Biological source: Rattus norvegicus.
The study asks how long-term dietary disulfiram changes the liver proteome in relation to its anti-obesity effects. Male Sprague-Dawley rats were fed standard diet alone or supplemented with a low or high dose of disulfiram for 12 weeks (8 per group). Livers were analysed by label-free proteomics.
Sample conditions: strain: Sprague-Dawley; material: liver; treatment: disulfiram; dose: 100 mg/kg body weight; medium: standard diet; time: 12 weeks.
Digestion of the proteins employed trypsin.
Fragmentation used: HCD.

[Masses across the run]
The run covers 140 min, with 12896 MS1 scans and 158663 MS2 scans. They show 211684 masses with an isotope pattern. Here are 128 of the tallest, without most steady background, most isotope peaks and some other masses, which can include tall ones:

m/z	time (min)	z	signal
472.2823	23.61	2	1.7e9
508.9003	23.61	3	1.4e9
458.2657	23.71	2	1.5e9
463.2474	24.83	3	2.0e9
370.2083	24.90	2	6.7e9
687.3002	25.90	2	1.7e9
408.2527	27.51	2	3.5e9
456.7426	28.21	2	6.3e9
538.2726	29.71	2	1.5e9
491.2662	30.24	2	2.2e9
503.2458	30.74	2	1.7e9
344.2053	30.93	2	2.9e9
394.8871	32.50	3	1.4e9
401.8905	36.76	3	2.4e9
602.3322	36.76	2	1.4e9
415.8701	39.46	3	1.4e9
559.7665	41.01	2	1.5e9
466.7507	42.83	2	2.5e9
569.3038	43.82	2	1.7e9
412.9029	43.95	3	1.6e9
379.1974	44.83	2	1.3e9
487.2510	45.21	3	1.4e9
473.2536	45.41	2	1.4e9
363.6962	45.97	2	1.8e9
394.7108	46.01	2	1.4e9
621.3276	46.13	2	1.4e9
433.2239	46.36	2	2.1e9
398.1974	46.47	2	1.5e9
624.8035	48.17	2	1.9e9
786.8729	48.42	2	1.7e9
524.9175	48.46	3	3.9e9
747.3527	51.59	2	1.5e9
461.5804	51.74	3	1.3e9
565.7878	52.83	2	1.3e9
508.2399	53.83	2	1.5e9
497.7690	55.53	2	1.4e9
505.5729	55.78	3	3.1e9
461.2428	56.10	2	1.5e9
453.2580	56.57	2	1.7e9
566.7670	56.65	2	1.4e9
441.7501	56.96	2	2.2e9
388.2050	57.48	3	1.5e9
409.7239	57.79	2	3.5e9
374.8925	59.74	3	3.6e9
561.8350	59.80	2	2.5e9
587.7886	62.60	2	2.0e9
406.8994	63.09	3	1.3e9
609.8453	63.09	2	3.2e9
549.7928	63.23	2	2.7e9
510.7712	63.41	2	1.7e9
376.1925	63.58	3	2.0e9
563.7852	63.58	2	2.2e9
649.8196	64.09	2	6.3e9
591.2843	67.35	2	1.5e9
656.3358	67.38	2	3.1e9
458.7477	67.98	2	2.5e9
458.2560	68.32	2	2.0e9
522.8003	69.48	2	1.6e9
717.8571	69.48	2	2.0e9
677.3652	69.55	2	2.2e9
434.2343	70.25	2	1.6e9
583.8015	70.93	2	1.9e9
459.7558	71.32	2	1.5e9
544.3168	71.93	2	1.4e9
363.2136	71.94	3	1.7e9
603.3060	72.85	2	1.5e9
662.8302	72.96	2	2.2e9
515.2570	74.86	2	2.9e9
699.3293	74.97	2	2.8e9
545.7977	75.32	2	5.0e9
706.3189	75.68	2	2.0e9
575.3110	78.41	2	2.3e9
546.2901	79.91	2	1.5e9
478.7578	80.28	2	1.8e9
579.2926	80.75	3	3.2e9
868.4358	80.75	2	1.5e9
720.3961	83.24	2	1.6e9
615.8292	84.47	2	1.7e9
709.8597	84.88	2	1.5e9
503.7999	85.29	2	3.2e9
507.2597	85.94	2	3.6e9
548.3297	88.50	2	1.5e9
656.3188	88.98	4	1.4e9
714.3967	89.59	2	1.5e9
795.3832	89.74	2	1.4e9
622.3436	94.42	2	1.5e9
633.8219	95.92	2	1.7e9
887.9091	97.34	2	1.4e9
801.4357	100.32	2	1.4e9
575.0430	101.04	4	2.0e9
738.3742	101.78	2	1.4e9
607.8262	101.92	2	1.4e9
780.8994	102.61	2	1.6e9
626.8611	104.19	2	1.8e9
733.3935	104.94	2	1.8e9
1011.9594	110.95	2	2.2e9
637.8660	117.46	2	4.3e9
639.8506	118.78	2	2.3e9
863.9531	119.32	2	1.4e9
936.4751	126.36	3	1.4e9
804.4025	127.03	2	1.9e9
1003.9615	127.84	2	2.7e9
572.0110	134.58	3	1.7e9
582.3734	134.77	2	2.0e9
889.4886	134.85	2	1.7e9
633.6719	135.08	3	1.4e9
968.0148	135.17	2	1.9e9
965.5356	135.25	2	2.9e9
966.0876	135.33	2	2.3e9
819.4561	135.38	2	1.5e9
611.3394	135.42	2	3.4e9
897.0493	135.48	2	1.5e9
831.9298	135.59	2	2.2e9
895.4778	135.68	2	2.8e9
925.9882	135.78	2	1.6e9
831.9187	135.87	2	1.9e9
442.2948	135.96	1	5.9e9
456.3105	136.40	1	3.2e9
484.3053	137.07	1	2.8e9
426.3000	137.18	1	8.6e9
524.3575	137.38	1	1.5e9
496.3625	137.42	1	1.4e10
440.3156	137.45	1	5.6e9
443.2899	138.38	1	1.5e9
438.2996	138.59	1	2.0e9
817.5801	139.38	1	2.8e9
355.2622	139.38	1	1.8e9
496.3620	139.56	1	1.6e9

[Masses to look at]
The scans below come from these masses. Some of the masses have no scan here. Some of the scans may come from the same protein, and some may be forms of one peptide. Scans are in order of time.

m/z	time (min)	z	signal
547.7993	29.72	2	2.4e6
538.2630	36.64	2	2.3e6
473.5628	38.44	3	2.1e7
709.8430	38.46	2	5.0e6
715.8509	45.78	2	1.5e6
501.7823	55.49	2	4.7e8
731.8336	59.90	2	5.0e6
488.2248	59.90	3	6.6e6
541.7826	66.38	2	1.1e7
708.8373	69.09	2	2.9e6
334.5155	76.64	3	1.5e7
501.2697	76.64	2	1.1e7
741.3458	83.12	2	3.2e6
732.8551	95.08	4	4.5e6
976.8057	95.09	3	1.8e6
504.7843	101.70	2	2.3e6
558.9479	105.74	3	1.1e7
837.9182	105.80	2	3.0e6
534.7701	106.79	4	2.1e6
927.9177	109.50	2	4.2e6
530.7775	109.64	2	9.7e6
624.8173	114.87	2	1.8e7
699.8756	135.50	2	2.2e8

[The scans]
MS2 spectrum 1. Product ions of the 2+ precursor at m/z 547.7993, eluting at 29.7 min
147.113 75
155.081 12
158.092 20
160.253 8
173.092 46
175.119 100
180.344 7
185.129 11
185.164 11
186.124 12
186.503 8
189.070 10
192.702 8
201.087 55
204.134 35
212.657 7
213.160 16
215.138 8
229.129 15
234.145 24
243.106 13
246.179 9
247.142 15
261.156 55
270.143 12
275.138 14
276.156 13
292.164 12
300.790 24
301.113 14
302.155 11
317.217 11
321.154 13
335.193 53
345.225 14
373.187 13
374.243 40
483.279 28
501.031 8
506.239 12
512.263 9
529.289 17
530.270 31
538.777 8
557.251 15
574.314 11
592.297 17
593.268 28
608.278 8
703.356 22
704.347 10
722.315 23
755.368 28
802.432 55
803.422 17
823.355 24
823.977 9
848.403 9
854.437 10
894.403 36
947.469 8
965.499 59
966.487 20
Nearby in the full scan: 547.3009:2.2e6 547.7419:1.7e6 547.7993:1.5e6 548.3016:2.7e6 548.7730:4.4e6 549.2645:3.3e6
Assignment: KYVEEQAVK via the M+1 peak
Confidence: 0.99
From: Complement factor H-related 2 (Cfhr2, A0A8I6ATZ0)
Peak assignments:
147.113 75 y1
155.081 12 ?
158.092 20 ?
160.253 8 ?
173.092 46 ?
175.119 100 ?
180.344 7 ?
185.129 11 ?
185.164 11 ?
186.124 12 ?
186.503 8 ?
189.070 10 ?
192.702 8 ?
201.087 55 ?
204.134 35 ?
212.657 7 ?
213.160 16 ?
215.138 8 ?
229.129 15 ?
234.145 24 ?
243.106 13 ?
246.179 9 y2
247.142 15 ?
261.156 55 ?
270.143 12 ?
275.138 14 b2-17
276.156 13 ?
292.164 12 b2
300.790 24 ?
301.113 14 ?
302.155 11 ?
317.217 11 y3
321.154 13 ?
335.193 53 ?
345.225 14 ?
373.187 13 ?
374.243 40 ?
483.279 28 ?
501.031 8 ?
506.239 12 ?
512.263 9 ?
529.289 17 ?
530.270 31 ?
538.777 8 p-17^2
557.251 15 ?
574.314 11 y5
592.297 17 ?
593.268 28 ?
608.278 8 ?
703.356 22 y6
704.347 10 ?
722.315 23 ?
755.368 28 ?
802.432 55 y7
803.422 17 ?
823.355 24 ?
823.977 9 ?
848.403 9 b7
854.437 10 ?
894.403 36 ?
947.469 8 b8
965.499 59 y8
966.487 20 ?

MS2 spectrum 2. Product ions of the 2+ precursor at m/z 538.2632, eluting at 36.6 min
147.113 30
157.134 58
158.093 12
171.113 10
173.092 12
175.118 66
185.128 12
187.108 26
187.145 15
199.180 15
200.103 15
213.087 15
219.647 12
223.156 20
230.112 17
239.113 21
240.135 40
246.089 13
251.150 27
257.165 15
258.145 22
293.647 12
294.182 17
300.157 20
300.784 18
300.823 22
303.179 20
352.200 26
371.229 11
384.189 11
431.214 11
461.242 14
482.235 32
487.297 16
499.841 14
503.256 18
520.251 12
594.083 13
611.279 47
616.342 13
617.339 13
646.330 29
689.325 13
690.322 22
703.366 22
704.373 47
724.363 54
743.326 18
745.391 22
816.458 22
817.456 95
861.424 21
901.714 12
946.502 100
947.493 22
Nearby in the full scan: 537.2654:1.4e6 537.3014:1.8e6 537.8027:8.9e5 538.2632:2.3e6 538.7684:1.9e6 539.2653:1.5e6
Assignment: no reliable match

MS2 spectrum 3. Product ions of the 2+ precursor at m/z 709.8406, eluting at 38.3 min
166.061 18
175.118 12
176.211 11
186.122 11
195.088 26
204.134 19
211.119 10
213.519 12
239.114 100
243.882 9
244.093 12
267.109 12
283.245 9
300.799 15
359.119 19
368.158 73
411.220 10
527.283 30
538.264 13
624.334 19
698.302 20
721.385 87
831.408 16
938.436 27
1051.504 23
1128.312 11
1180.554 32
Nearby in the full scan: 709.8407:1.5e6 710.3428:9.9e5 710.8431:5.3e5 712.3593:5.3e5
Assignment: THEIGC[Carbamidomethyl]PPPPEGK
Confidence: 0.99
From: Histidine-rich glycoprotein (Hrg, Q99PS8)
Peak assignments:
166.061 18 ?
175.118 12 ?
176.211 11 ?
186.122 11 y2-18
195.088 26 ?
204.134 19 y2
211.119 10 a2
213.519 12 ?
239.114 100 b2
243.882 9 ?
244.093 12 ?
267.109 12 int HE
283.245 9 ?
300.799 15 ?
359.119 19 ?
368.158 73 b3
411.220 10 ?
527.283 30 y5
538.264 13 b5
624.334 19 y6
698.302 20 b6
721.385 87 y7
831.408 16 ?
938.436 27 y9
1051.504 23 y10
1128.312 11 ?
1180.554 32 y11

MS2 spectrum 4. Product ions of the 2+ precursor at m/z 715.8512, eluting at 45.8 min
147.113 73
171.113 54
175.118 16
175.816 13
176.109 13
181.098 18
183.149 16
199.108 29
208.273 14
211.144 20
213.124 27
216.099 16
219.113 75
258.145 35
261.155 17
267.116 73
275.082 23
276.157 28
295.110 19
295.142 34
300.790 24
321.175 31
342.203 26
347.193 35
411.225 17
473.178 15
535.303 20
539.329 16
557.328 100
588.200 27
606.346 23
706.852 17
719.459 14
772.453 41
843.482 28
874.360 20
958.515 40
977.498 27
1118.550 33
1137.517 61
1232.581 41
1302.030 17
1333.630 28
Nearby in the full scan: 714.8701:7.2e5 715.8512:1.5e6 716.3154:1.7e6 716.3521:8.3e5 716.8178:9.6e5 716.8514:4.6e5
Assignment: PTNC[Carbamidomethyl]DASKPLAEK
Confidence: 0.99
From: Histidine-rich glycoprotein (Hrg, Q99PS8)
Peak assignments:
147.113 73 y1
171.113 54 a2
175.118 16 ?
175.816 13 ?
176.109 13 ?
181.098 18 b2-18
183.149 16 int PL-28
199.108 29 b2
208.273 14 ?
211.144 20 int PL
213.124 27 ?
216.099 16 ?
219.113 75 ?
258.145 35 y2-18
261.155 17 ?
267.116 73 ?
275.082 23 ?
276.157 28 y2
295.110 19 ?
295.142 34 b3-18
300.790 24 ?
321.175 31 ?
342.203 26 ?
347.193 35 y3
411.225 17 ?
473.178 15 b4
535.303 20 ?
539.329 16 y5-18
557.328 100 y5
588.200 27 b5
606.346 23 ?
706.852 17 p-18^2
719.459 14 ?
772.453 41 y7
843.482 28 y8
874.360 20 b8
958.515 40 y9
977.498 27 ?
1118.550 33 y10
1137.517 61 b11-18
1232.581 41 y11
1302.030 17 ?
1333.630 28 y12

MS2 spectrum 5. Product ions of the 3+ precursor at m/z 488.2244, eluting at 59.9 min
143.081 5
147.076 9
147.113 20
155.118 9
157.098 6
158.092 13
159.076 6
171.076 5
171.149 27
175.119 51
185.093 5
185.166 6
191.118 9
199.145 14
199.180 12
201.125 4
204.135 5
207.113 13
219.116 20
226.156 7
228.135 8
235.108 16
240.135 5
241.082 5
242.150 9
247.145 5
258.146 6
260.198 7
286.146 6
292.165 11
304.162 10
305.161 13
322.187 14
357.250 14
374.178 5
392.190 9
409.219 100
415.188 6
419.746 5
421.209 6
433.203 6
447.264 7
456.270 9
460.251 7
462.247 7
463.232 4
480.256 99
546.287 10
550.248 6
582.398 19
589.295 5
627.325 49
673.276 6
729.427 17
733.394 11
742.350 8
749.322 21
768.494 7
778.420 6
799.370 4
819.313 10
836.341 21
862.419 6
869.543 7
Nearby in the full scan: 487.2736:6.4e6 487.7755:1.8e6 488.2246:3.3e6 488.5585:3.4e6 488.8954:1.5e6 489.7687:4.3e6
Assignment: YKEENGDFASFR
Confidence: 0.99
From: a variant or close relative of Histidine-rich glycoprotein (Hrg, Q99PS8)
Peak assignments:
143.081 5 ?
147.076 9 ?
147.113 20 ?
155.118 9 ?
157.098 6 ?
158.092 13 y1-17
159.076 6 int AS
171.076 5 ?
171.149 27 ?
175.119 51 y1
185.093 5 ?
185.166 6 ?
191.118 9 ?
199.145 14 ?
199.180 12 ?
201.125 4 ?
204.135 5 ?
207.113 13 int SF-28
219.116 20 ?
226.156 7 ?
228.135 8 ?
235.108 16 int SF
240.135 5 int KE-18
241.082 5 ?
242.150 9 ?
247.145 5 ?
258.146 6 int KE
260.198 7 ?
286.146 6 ?
292.165 11 b2
304.162 10 ?
305.161 13 y2-17
322.187 14 y2
357.250 14 ?
374.178 5 ?
392.190 9 y3-17
409.219 100 y3
415.188 6 ?
419.746 5 ?
421.209 6 b3
433.203 6 ?
447.264 7 ?
456.270 9 ?
460.251 7 ?
462.247 7 y4-18
463.232 4 y4-17
480.256 99 y4
546.287 10 ?
550.248 6 b4
582.398 19 ?
589.295 5 ?
627.325 49 y5
673.276 6 ?
729.427 17 ?
733.394 11 ?
742.350 8 y6
749.322 21 ?
768.494 7 ?
778.420 6 ?
799.370 4 y7
819.313 10 b7-17
836.341 21 b7
862.419 6 ?
869.543 7 ?
Looks chimeric with: SSTTSMTSVPKPLK [z=3] - 147.11 -> y1; 260.20 -> y2; 357.25 -> y3; 582.40 -> y5; 768.49 -> y7; 869.54 -> y8

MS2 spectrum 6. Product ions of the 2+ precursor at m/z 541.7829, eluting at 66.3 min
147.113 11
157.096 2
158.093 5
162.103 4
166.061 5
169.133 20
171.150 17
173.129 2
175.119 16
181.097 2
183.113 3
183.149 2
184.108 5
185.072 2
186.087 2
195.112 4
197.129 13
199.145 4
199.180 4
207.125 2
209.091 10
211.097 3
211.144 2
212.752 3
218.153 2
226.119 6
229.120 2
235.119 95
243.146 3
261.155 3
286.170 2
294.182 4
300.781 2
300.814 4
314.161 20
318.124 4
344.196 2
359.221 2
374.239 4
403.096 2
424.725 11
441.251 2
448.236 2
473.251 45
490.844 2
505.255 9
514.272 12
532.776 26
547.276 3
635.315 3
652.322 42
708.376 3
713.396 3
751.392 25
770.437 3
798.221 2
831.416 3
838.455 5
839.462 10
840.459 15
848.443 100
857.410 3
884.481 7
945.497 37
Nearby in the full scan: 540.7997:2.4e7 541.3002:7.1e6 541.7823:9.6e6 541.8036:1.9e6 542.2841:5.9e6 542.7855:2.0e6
Assignment: HPPVFGLC[Carbamidomethyl]R
Confidence: 0.99
From: Histidine-rich glycoprotein (Hrg, Q99PS8)
Peak assignments:
147.113 11 ?
157.096 2 ?
158.093 5 y1-17
162.103 4 ?
166.061 5 ?
169.133 20 int PV-28
171.150 17 ?
173.129 2 ?
175.119 16 y1
181.097 2 ?
183.113 3 ?
183.149 2 ?
184.108 5 ?
185.072 2 ?
186.087 2 ?
195.112 4 int PP
197.129 13 int PV
199.145 4 ?
199.180 4 ?
207.125 2 a2
209.091 10 ?
211.097 3 ?
211.144 2 ?
212.752 3 ?
218.153 2 ?
226.119 6 ?
229.120 2 ?
235.119 95 b2
243.146 3 ?
261.155 3 ?
286.170 2 ?
294.182 4 int PPV
300.781 2 ?
300.814 4 ?
314.161 20 b3-18
318.124 4 y2-17
344.196 2 int PVF
359.221 2 ?
374.239 4 ?
403.096 2 ?
424.725 11 y7^2
441.251 2 int PPVF
448.236 2 y3
473.251 45 y8^2
490.844 2 ?
505.255 9 y4
514.272 12 ?
532.776 26 p-18^2
547.276 3 ?
635.315 3 ?
652.322 42 y5
708.376 3 ?
713.396 3 ?
751.392 25 y6
770.437 3 ?
798.221 2 ?
831.416 3 y7-17
838.455 5 ?
839.462 10 ?
840.459 15 ?
848.443 100 y7
857.410 3 ?
884.481 7 ?
945.497 37 y8

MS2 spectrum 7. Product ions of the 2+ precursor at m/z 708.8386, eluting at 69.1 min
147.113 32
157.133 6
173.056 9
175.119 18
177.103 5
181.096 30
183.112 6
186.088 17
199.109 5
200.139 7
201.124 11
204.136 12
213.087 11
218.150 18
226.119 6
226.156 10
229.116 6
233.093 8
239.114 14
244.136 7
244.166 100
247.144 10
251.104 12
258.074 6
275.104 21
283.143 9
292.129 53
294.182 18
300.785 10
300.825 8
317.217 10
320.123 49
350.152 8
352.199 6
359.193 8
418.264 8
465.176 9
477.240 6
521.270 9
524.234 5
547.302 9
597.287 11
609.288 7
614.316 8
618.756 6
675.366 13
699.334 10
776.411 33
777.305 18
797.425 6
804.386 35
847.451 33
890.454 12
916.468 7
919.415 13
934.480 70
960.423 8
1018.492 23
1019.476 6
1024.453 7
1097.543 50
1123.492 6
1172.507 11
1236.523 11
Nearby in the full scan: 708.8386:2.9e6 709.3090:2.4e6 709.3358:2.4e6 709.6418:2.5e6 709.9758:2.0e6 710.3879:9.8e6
Assignment: DGFYSATQETVAK
Confidence: 0.99
From: Complement factor H-related 2 (Cfhr2, A0A8I6ATZ0)
Peak assignments:
147.113 32 y1
157.133 6 ?
173.056 9 b2
175.119 18 ?
177.103 5 ?
181.096 30 ?
183.112 6 ?
186.088 17 ?
199.109 5 ?
200.139 7 y2-18
201.124 11 y2-17
204.136 12 ?
213.087 11 ?
218.150 18 y2
226.119 6 ?
226.156 10 ?
229.116 6 ?
233.093 8 int YS-18
239.114 14 ?
244.136 7 ?
244.166 100 ?
247.144 10 ?
251.104 12 int YS
258.074 6 ?
275.104 21 ?
283.143 9 ?
292.129 53 a3
294.182 18 ?
300.785 10 ?
300.825 8 ?
317.217 10 y3
320.123 49 b3
350.152 8 ?
352.199 6 ?
359.193 8 ?
418.264 8 y4
465.176 9 b4-18
477.240 6 ?
521.270 9 ?
524.234 5 ?
547.302 9 y5
597.287 11 ?
609.288 7 ?
614.316 8 ?
618.756 6 ?
675.366 13 y6
699.334 10 ?
776.411 33 y7
777.305 18 ?
797.425 6 ?
804.386 35 ?
847.451 33 y8
890.454 12 ?
916.468 7 y9-18
919.415 13 ?
934.480 70 y9
960.423 8 ?
1018.492 23 ?
1019.476 6 ?
1024.453 7 ?
1097.543 50 y10
1123.492 6 ?
1172.507 11 ?
1236.523 11 ?

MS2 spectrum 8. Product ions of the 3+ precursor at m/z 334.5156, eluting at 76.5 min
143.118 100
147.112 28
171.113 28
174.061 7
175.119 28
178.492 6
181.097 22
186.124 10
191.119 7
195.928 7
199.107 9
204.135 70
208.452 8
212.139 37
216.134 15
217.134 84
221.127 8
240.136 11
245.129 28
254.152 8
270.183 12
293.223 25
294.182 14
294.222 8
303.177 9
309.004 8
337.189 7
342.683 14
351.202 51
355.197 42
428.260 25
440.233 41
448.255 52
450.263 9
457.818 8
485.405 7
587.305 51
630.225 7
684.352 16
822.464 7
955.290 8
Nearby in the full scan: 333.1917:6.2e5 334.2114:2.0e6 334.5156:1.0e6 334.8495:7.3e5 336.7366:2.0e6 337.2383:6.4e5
Assignment: GLFPFHQR
Confidence: 0.99
From: Histidine-rich glycoprotein (Hrg, Q99PS8)
Peak assignments:
143.118 100 a2
147.112 28 ?
171.113 28 b2
174.061 7 ?
175.119 28 y1
178.492 6 ?
181.097 22 ?
186.124 10 ?
191.119 7 ?
195.928 7 ?
199.107 9 ?
204.135 70 ?
208.452 8 ?
212.139 37 ?
216.134 15 ?
217.134 84 ?
221.127 8 ?
240.136 11 ?
245.129 28 ?
254.152 8 ?
270.183 12 ?
293.223 25 ?
294.182 14 ?
294.222 8 ?
303.177 9 y2
309.004 8 ?
337.189 7 ?
342.683 14 y5^2
351.202 51 ?
355.197 42 ?
428.260 25 ?
440.233 41 y3
448.255 52 ?
450.263 9 ?
457.818 8 ?
485.405 7 ?
587.305 51 y4
630.225 7 ?
684.352 16 y5
822.464 7 ?
955.290 8 ?

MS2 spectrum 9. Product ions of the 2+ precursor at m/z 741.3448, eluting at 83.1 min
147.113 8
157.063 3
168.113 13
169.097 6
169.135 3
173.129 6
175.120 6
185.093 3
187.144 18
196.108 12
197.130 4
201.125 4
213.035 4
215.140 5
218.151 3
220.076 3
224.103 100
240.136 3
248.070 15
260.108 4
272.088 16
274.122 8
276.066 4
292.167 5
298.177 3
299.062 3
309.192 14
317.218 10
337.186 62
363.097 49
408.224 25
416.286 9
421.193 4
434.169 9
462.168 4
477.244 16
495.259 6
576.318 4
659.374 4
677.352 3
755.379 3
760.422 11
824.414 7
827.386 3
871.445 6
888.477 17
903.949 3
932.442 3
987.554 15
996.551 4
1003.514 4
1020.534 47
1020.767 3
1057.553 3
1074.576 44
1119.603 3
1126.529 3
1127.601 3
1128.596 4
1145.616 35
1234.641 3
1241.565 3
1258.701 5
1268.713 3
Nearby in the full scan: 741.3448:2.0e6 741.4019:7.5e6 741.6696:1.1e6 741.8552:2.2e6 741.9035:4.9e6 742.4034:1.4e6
Assignment: SC[Carbamidomethyl]DVPVFENSVTK
Confidence: 0.90
From: Complement factor H-related 2 (Cfhr2, A0A8I6ATZ0)
Peak assignments:
147.113 8 y1
157.063 3 ?
168.113 13 ?
169.097 6 ?
169.135 3 ?
173.129 6 ?
175.120 6 ?
185.093 3 ?
187.144 18 ?
196.108 12 ?
197.130 4 ?
201.125 4 ?
213.035 4 ?
215.140 5 ?
218.151 3 ?
220.076 3 a2
224.103 100 ?
240.136 3 ?
248.070 15 b2
260.108 4 ?
272.088 16 ?
274.122 8 ?
276.066 4 ?
292.167 5 ?
298.177 3 ?
299.062 3 ?
309.192 14 ?
317.218 10 ?
337.186 62 ?
363.097 49 b3
408.224 25 ?
416.286 9 ?
421.193 4 ?
434.169 9 a4
462.168 4 b4
477.244 16 ?
495.259 6 ?
576.318 4 ?
659.374 4 ?
677.352 3 y6
755.379 3 ?
760.422 11 ?
824.414 7 y7
827.386 3 ?
871.445 6 ?
888.477 17 ?
903.949 3 ?
932.442 3 ?
987.554 15 ?
996.551 4 ?
1003.514 4 y9-17
1020.534 47 y9
1020.767 3 ?
1057.553 3 ?
1074.576 44 ?
1119.603 3 y10
1126.529 3 ?
1127.601 3 ?
1128.596 4 ?
1145.616 35 ?
1234.641 3 y11
1241.565 3 ?
1258.701 5 ?
1268.713 3 ?

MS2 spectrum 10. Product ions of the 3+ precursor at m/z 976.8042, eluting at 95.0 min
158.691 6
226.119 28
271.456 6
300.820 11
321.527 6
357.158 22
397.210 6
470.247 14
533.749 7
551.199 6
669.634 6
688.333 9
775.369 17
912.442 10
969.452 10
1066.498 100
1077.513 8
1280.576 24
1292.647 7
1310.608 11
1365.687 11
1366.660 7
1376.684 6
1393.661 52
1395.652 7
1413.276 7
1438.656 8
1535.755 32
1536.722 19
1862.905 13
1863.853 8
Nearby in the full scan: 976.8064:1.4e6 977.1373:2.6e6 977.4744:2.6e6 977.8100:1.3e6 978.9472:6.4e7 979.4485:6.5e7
Assignment: DNSDRPPLQEGALPQMLPGHSGPSGTNR
Confidence: 0.90
From: Histidine-rich glycoprotein (Hrg, Q99PS8)
Peak assignments:
158.691 6 ?
226.119 28 int PQ
271.456 6 ?
300.820 11 ?
321.527 6 ?
357.158 22 int PQM
397.210 6 ?
470.247 14 ?
533.749 7 y11^2
551.199 6 ?
669.634 6 ?
688.333 9 y7
775.369 17 y8
912.442 10 y9
969.452 10 y10
1066.498 100 y11
1077.513 8 b20^2
1280.576 24 b12
1292.647 7 ?
1310.608 11 y13
1365.687 11 ?
1366.660 7 ?
1376.684 6 ?
1393.661 52 b13
1395.652 7 ?
1413.276 7 ?
1438.656 8 ?
1535.755 32 y15
1536.722 19 ?
1862.905 13 b17
1863.853 8 ?

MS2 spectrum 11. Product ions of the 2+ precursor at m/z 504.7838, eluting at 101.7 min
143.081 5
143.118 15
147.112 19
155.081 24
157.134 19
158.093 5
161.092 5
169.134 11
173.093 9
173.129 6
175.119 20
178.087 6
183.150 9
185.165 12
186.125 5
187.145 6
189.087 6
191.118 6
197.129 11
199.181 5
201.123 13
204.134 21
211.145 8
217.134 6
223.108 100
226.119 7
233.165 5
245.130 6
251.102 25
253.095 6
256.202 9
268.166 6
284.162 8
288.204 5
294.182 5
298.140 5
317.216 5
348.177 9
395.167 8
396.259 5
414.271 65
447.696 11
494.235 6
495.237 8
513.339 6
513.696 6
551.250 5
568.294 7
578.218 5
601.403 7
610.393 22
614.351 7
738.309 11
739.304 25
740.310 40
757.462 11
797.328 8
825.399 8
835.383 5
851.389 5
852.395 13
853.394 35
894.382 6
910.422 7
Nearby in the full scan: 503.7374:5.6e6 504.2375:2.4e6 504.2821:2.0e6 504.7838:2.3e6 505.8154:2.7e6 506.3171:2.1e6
Assignment: SYFPVPIGK via the M+1 peak
Confidence: 0.99
From: Complement factor H-related 2 (Cfhr2, A0A8I6ATZ0)
Peak assignments:
143.081 5 ?
143.118 15 ?
147.112 19 y1
155.081 24 ?
157.134 19 ?
158.093 5 ?
161.092 5 ?
169.134 11 ?
173.093 9 ?
173.129 6 ?
175.119 20 ?
178.087 6 ?
183.150 9 ?
185.165 12 ?
186.125 5 y2-18
187.145 6 ?
189.087 6 ?
191.118 6 ?
197.129 11 ?
199.181 5 ?
201.123 13 ?
204.134 21 y2
211.145 8 ?
217.134 6 ?
223.108 100 a2
226.119 7 ?
233.165 5 ?
245.130 6 ?
251.102 25 b2
253.095 6 ?
256.202 9 ?
268.166 6 int PIG
284.162 8 ?
288.204 5 ?
294.182 5 int PVP
298.140 5 ?
317.216 5 y3
348.177 9 ?
395.167 8 ?
396.259 5 y4-18
414.271 65 y4
447.696 11 ?
494.235 6 ?
495.237 8 ?
513.339 6 y5
513.696 6 ?
551.250 5 ?
568.294 7 ?
578.218 5 ?
601.403 7 ?
610.393 22 y6
614.351 7 ?
738.309 11 ?
739.304 25 ?
740.310 40 ?
757.462 11 y7
797.328 8 ?
825.399 8 ?
835.383 5 ?
851.389 5 ?
852.395 13 ?
853.394 35 ?
894.382 6 ?
910.422 7 ?

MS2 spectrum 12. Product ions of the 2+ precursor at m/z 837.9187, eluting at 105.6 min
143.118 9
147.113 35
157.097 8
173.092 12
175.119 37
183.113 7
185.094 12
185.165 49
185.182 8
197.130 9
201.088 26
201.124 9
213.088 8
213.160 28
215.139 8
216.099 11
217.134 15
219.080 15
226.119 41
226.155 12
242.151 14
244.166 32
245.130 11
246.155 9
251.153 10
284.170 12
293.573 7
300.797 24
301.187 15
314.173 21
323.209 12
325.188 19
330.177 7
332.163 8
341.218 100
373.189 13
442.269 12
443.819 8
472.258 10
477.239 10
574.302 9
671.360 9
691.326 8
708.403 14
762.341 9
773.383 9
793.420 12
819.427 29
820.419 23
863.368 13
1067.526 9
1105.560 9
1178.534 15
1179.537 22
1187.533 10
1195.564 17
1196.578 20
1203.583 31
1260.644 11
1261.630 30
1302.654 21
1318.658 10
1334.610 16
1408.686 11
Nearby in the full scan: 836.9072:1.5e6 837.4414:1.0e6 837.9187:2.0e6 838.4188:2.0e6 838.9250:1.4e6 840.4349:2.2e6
Assignment: FPQVSNFFEHTPPK
Confidence: 0.99
From: Histidine-rich glycoprotein (Hrg, Q99PS8)
Peak assignments:
143.118 9 ?
147.113 35 y1
157.097 8 ?
173.092 12 ?
175.119 37 ?
183.113 7 ?
185.094 12 ?
185.165 49 ?
185.182 8 ?
197.130 9 ?
201.088 26 ?
201.124 9 ?
213.088 8 ?
213.160 28 ?
215.139 8 ?
216.099 11 ?
217.134 15 a2
219.080 15 ?
226.119 41 ?
226.155 12 y2-18
242.151 14 ?
244.166 32 y2
245.130 11 b2
246.155 9 ?
251.153 10 ?
284.170 12 ?
293.573 7 ?
300.797 24 ?
301.187 15 ?
314.173 21 ?
323.209 12 y3-18
325.188 19 int PQV
330.177 7 ?
332.163 8 ?
341.218 100 y3
373.189 13 b3
442.269 12 y4
443.819 8 ?
472.258 10 b4
477.239 10 ?
574.302 9 ?
671.360 9 ?
691.326 8 ?
708.403 14 ?
762.341 9 ?
773.383 9 ?
793.420 12 ?
819.427 29 ?
820.419 23 ?
863.368 13 ?
1067.526 9 ?
1105.560 9 ?
1178.534 15 ?
1179.537 22 ?
1187.533 10 ?
1195.564 17 ?
1196.578 20 ?
1203.583 31 y10
1260.644 11 ?
1261.630 30 ?
1302.654 21 y11
1318.658 10 ?
1334.610 16 b11
1408.686 11 ?

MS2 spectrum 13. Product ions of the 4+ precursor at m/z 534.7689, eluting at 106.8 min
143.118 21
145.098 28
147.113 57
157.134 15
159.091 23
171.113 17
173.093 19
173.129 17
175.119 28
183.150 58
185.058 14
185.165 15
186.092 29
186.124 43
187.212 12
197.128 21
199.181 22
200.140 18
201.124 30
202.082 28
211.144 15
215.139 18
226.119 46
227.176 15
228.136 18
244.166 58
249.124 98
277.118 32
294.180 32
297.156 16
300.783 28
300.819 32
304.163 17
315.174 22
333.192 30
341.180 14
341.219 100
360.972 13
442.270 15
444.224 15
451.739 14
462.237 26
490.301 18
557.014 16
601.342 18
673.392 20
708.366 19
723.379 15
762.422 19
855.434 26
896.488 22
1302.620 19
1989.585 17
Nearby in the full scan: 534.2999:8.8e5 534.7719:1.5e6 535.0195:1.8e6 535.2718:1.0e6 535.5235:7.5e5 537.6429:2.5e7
Against scan 12, the neutral mass is about 461.22 Da heavier. The peaks in common include that scan's y1, y2, y3 and y4.
Assignment: FEGKFPQVSNFFEHTPPK
Confidence: 0.90
From: Histidine-rich glycoprotein (Hrg, Q99PS8)
Peak assignments:
143.118 21 ?
145.098 28 ?
147.113 57 y1
157.134 15 ?
159.091 23 ?
171.113 17 y3^2
173.093 19 ?
173.129 17 ?
175.119 28 ?
183.150 58 ?
185.058 14 ?
185.165 15 ?
186.092 29 ?
186.124 43 ?
187.212 12 ?
197.128 21 ?
199.181 22 ?
200.140 18 ?
201.124 30 ?
202.082 28 ?
211.144 15 ?
215.139 18 ?
226.119 46 ?
227.176 15 ?
228.136 18 ?
244.166 58 y2
249.124 98 a2
277.118 32 b2
294.180 32 ?
297.156 16 ?
300.783 28 ?
300.819 32 ?
304.163 17 ?
315.174 22 ?
333.192 30 int GKF
341.180 14 ?
341.219 100 y3
360.972 13 ?
442.270 15 y4
444.224 15 b4-18
451.739 14 ?
462.237 26 b4
490.301 18 ?
557.014 16 ?
601.342 18 ?
673.392 20 ?
708.366 19 y6
723.379 15 ?
762.422 19 ?
855.434 26 y7
896.488 22 ?
1302.620 19 ?
1989.585 17 ?

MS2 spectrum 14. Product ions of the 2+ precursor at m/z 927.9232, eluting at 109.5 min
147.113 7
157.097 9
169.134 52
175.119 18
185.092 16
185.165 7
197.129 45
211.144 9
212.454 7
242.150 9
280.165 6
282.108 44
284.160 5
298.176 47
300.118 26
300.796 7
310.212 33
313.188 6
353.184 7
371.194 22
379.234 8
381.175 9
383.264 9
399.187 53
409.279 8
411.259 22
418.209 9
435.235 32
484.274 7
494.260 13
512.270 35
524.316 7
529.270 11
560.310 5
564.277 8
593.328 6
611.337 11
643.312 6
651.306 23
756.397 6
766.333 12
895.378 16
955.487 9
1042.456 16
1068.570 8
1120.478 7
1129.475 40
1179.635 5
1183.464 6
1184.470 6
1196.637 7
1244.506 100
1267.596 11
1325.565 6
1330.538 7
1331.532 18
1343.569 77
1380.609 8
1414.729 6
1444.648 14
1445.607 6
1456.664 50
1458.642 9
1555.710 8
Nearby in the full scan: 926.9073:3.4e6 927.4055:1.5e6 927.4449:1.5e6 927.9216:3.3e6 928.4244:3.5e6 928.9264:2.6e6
Assignment: DSPVLVDSFEDSEPYR
Confidence: 0.99
From: Histidine-rich glycoprotein (Hrg, Q99PS8)
Peak assignments:
147.113 7 ?
157.097 9 int SP-28
169.134 52 int PV-28
175.119 18 y1
185.092 16 int SP
185.165 7 ?
197.129 45 int PV
211.144 9 ?
212.454 7 ?
242.150 9 ?
280.165 6 ?
282.108 44 b3-18
284.160 5 int SPV
298.176 47 ?
300.118 26 b3
300.796 7 ?
310.212 33 int PVL
313.188 6 ?
353.184 7 ?
371.194 22 a4
379.234 8 ?
381.175 9 b4-18
383.264 9 ?
399.187 53 b4
409.279 8 int PVLV
411.259 22 ?
418.209 9 y3-17
435.235 32 y3
484.274 7 a5
494.260 13 b5-18
512.270 35 b5
524.316 7 ?
529.270 11 ?
560.310 5 ?
564.277 8 y4
593.328 6 b6-18
611.337 11 b6
643.312 6 ?
651.306 23 y5
756.397 6 ?
766.333 12 y6
895.378 16 y7
955.487 9 ?
1042.456 16 y8
1068.570 8 ?
1120.478 7 ?
1129.475 40 y9
1179.635 5 ?
1183.464 6 ?
1184.470 6 ?
1196.637 7 ?
1244.506 100 y10
1267.596 11 ?
1325.565 6 y11-18
1330.538 7 ?
1331.532 18 ?
1343.569 77 y11
1380.609 8 ?
1414.729 6 ?
1444.648 14 ?
1445.607 6 ?
1456.664 50 y12
1458.642 9 ?
1555.710 8 y13

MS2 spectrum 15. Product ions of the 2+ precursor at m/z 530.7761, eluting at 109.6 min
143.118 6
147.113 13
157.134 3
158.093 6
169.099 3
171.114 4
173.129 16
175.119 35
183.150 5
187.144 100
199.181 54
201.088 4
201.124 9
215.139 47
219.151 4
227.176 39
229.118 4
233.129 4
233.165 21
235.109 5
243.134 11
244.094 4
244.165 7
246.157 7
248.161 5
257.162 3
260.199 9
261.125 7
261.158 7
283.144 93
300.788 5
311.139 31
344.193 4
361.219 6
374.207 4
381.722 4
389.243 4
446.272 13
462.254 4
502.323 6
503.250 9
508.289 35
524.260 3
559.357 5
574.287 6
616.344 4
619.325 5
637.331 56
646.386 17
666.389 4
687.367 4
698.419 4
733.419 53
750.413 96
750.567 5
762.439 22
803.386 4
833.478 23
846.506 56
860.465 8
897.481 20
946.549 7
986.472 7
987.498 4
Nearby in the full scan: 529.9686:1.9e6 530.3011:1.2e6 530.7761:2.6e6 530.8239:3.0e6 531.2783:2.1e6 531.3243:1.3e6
Assignment: YFIEFSVR
Confidence: 0.99
From: Histidine-rich glycoprotein (Hrg, Q99PS8)
Peak assignments:
143.118 6 ?
147.113 13 ?
157.134 3 ?
158.093 6 y1-17
169.099 3 ?
171.114 4 ?
173.129 16 ?
175.119 35 y1
183.150 5 ?
187.144 100 ?
199.181 54 ?
201.088 4 ?
201.124 9 ?
215.139 47 ?
219.151 4 ?
227.176 39 ?
229.118 4 ?
233.129 4 ?
233.165 21 ?
235.109 5 ?
243.134 11 ?
244.094 4 ?
244.165 7 ?
246.157 7 ?
248.161 5 ?
257.162 3 y2-17
260.199 9 ?
261.125 7 ?
261.158 7 ?
283.144 93 a2
300.788 5 ?
311.139 31 b2
344.193 4 y3-17
361.219 6 y3
374.207 4 ?
381.722 4 ?
389.243 4 ?
446.272 13 ?
462.254 4 ?
502.323 6 ?
503.250 9 ?
508.289 35 y4
524.260 3 ?
559.357 5 ?
574.287 6 ?
616.344 4 ?
619.325 5 y5-18
637.331 56 y5
646.386 17 ?
666.389 4 ?
687.367 4 ?
698.419 4 ?
733.419 53 ?
750.413 96 y6
750.567 5 ?
762.439 22 ?
803.386 4 ?
833.478 23 ?
846.506 56 ?
860.465 8 ?
897.481 20 y7
946.549 7 ?
986.472 7 ?
987.498 4 ?

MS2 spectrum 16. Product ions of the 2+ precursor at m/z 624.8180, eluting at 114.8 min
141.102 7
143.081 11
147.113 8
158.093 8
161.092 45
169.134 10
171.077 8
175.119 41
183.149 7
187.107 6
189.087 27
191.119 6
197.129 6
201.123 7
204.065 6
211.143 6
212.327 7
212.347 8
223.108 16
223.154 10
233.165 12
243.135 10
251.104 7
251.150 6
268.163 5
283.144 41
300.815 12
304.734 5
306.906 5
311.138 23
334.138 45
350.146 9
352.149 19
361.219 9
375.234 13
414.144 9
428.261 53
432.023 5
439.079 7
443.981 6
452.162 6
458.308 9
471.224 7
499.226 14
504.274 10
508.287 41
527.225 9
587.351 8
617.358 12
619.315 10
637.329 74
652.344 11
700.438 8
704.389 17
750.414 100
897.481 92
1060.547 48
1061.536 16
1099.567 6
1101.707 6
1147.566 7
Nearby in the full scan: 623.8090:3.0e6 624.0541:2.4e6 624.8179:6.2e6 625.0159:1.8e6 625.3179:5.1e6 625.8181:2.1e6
Relative to scan 15, the neutral mass is about 188.08 Da heavier. Shared peaks include that scan's y1, y3, y4, y5, y6 and y7.
Assignment: TSYFIEFSVR
Confidence: 0.99
From: Histidine-rich glycoprotein (Hrg, Q99PS8)
Peak assignments:
141.102 7 ?
143.081 11 ?
147.113 8 ?
158.093 8 y1-17
161.092 45 a2
169.134 10 ?
171.077 8 b2-18
175.119 41 y1
183.149 7 ?
187.107 6 int SV
189.087 27 b2
191.119 6 ?
197.129 6 ?
201.123 7 ?
204.065 6 ?
211.143 6 ?
212.327 7 ?
212.347 8 ?
223.108 16 int SY-28
223.154 10 ?
233.165 12 ?
243.135 10 int IE
251.104 7 int SY
251.150 6 ?
268.163 5 ?
283.144 41 int YF-28
300.815 12 ?
304.734 5 ?
306.906 5 ?
311.138 23 int YF
334.138 45 b3-18
350.146 9 ?
352.149 19 b3
361.219 9 y3
375.234 13 ?
414.144 9 ?
428.261 53 ?
432.023 5 ?
439.079 7 ?
443.981 6 ?
452.162 6 ?
458.308 9 ?
471.224 7 ?
499.226 14 ?
504.274 10 ?
508.287 41 y4
527.225 9 ?
587.351 8 ?
617.358 12 ?
619.315 10 y5-18
637.329 74 y5
652.344 11 ?
700.438 8 ?
704.389 17 ?
750.414 100 y6
897.481 92 y7
1060.547 48 y8
1061.536 16 ?
1099.567 6 ?
1101.707 6 ?
1147.566 7 ?

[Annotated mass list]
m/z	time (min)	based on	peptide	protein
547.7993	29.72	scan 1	KYVEEQAVK via the M+1 peak	Cfhr2
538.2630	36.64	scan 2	unknown	-
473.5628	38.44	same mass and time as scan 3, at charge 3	THEIGC[Carbamidomethyl]PPPPEGK	Hrg
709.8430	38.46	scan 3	THEIGC[Carbamidomethyl]PPPPEGK	Hrg
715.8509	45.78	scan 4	PTNC[Carbamidomethyl]DASKPLAEK	Hrg
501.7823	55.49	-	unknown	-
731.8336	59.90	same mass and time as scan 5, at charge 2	YKEENGDFASFR	a variant or close relative of Hrg
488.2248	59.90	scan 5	YKEENGDFASFR	a variant or close relative of Hrg
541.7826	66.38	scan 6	HPPVFGLC[Carbamidomethyl]R	Hrg
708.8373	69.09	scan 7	DGFYSATQETVAK	Cfhr2
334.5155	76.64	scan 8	GLFPFHQR	Hrg
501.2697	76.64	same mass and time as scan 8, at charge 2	GLFPFHQR	Hrg
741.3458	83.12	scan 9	SC[Carbamidomethyl]DVPVFENSVTK	Cfhr2
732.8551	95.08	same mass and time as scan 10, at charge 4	DNSDRPPLQEGALPQMLPGHSGPSGTNR	Hrg
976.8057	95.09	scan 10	DNSDRPPLQEGALPQMLPGHSGPSGTNR	Hrg
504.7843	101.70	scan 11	SYFPVPIGK via the M+1 peak	Cfhr2
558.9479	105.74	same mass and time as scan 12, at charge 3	FPQVSNFFEHTPPK	Hrg
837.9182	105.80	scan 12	FPQVSNFFEHTPPK	Hrg
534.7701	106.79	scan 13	FEGKFPQVSNFFEHTPPK	Hrg
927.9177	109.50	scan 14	DSPVLVDSFEDSEPYR	Hrg
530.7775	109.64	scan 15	YFIEFSVR	Hrg
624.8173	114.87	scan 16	TSYFIEFSVR	Hrg
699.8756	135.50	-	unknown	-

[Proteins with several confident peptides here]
- Scans 1, 7, 9 and 11: 4 peptides of Complement factor H-related 2 (Cfhr2, A0A8I6ATZ0). These scans cover residues 105-113, 211-223, 362-374 and 470-478 of its 693 residues.
- Scans 3, 4, 5, 6, 8, 10, 12, 13, 14, 15 and 16: 11 peptides of Histidine-rich glycoprotein (Hrg, Q99PS8) or of its close relatives.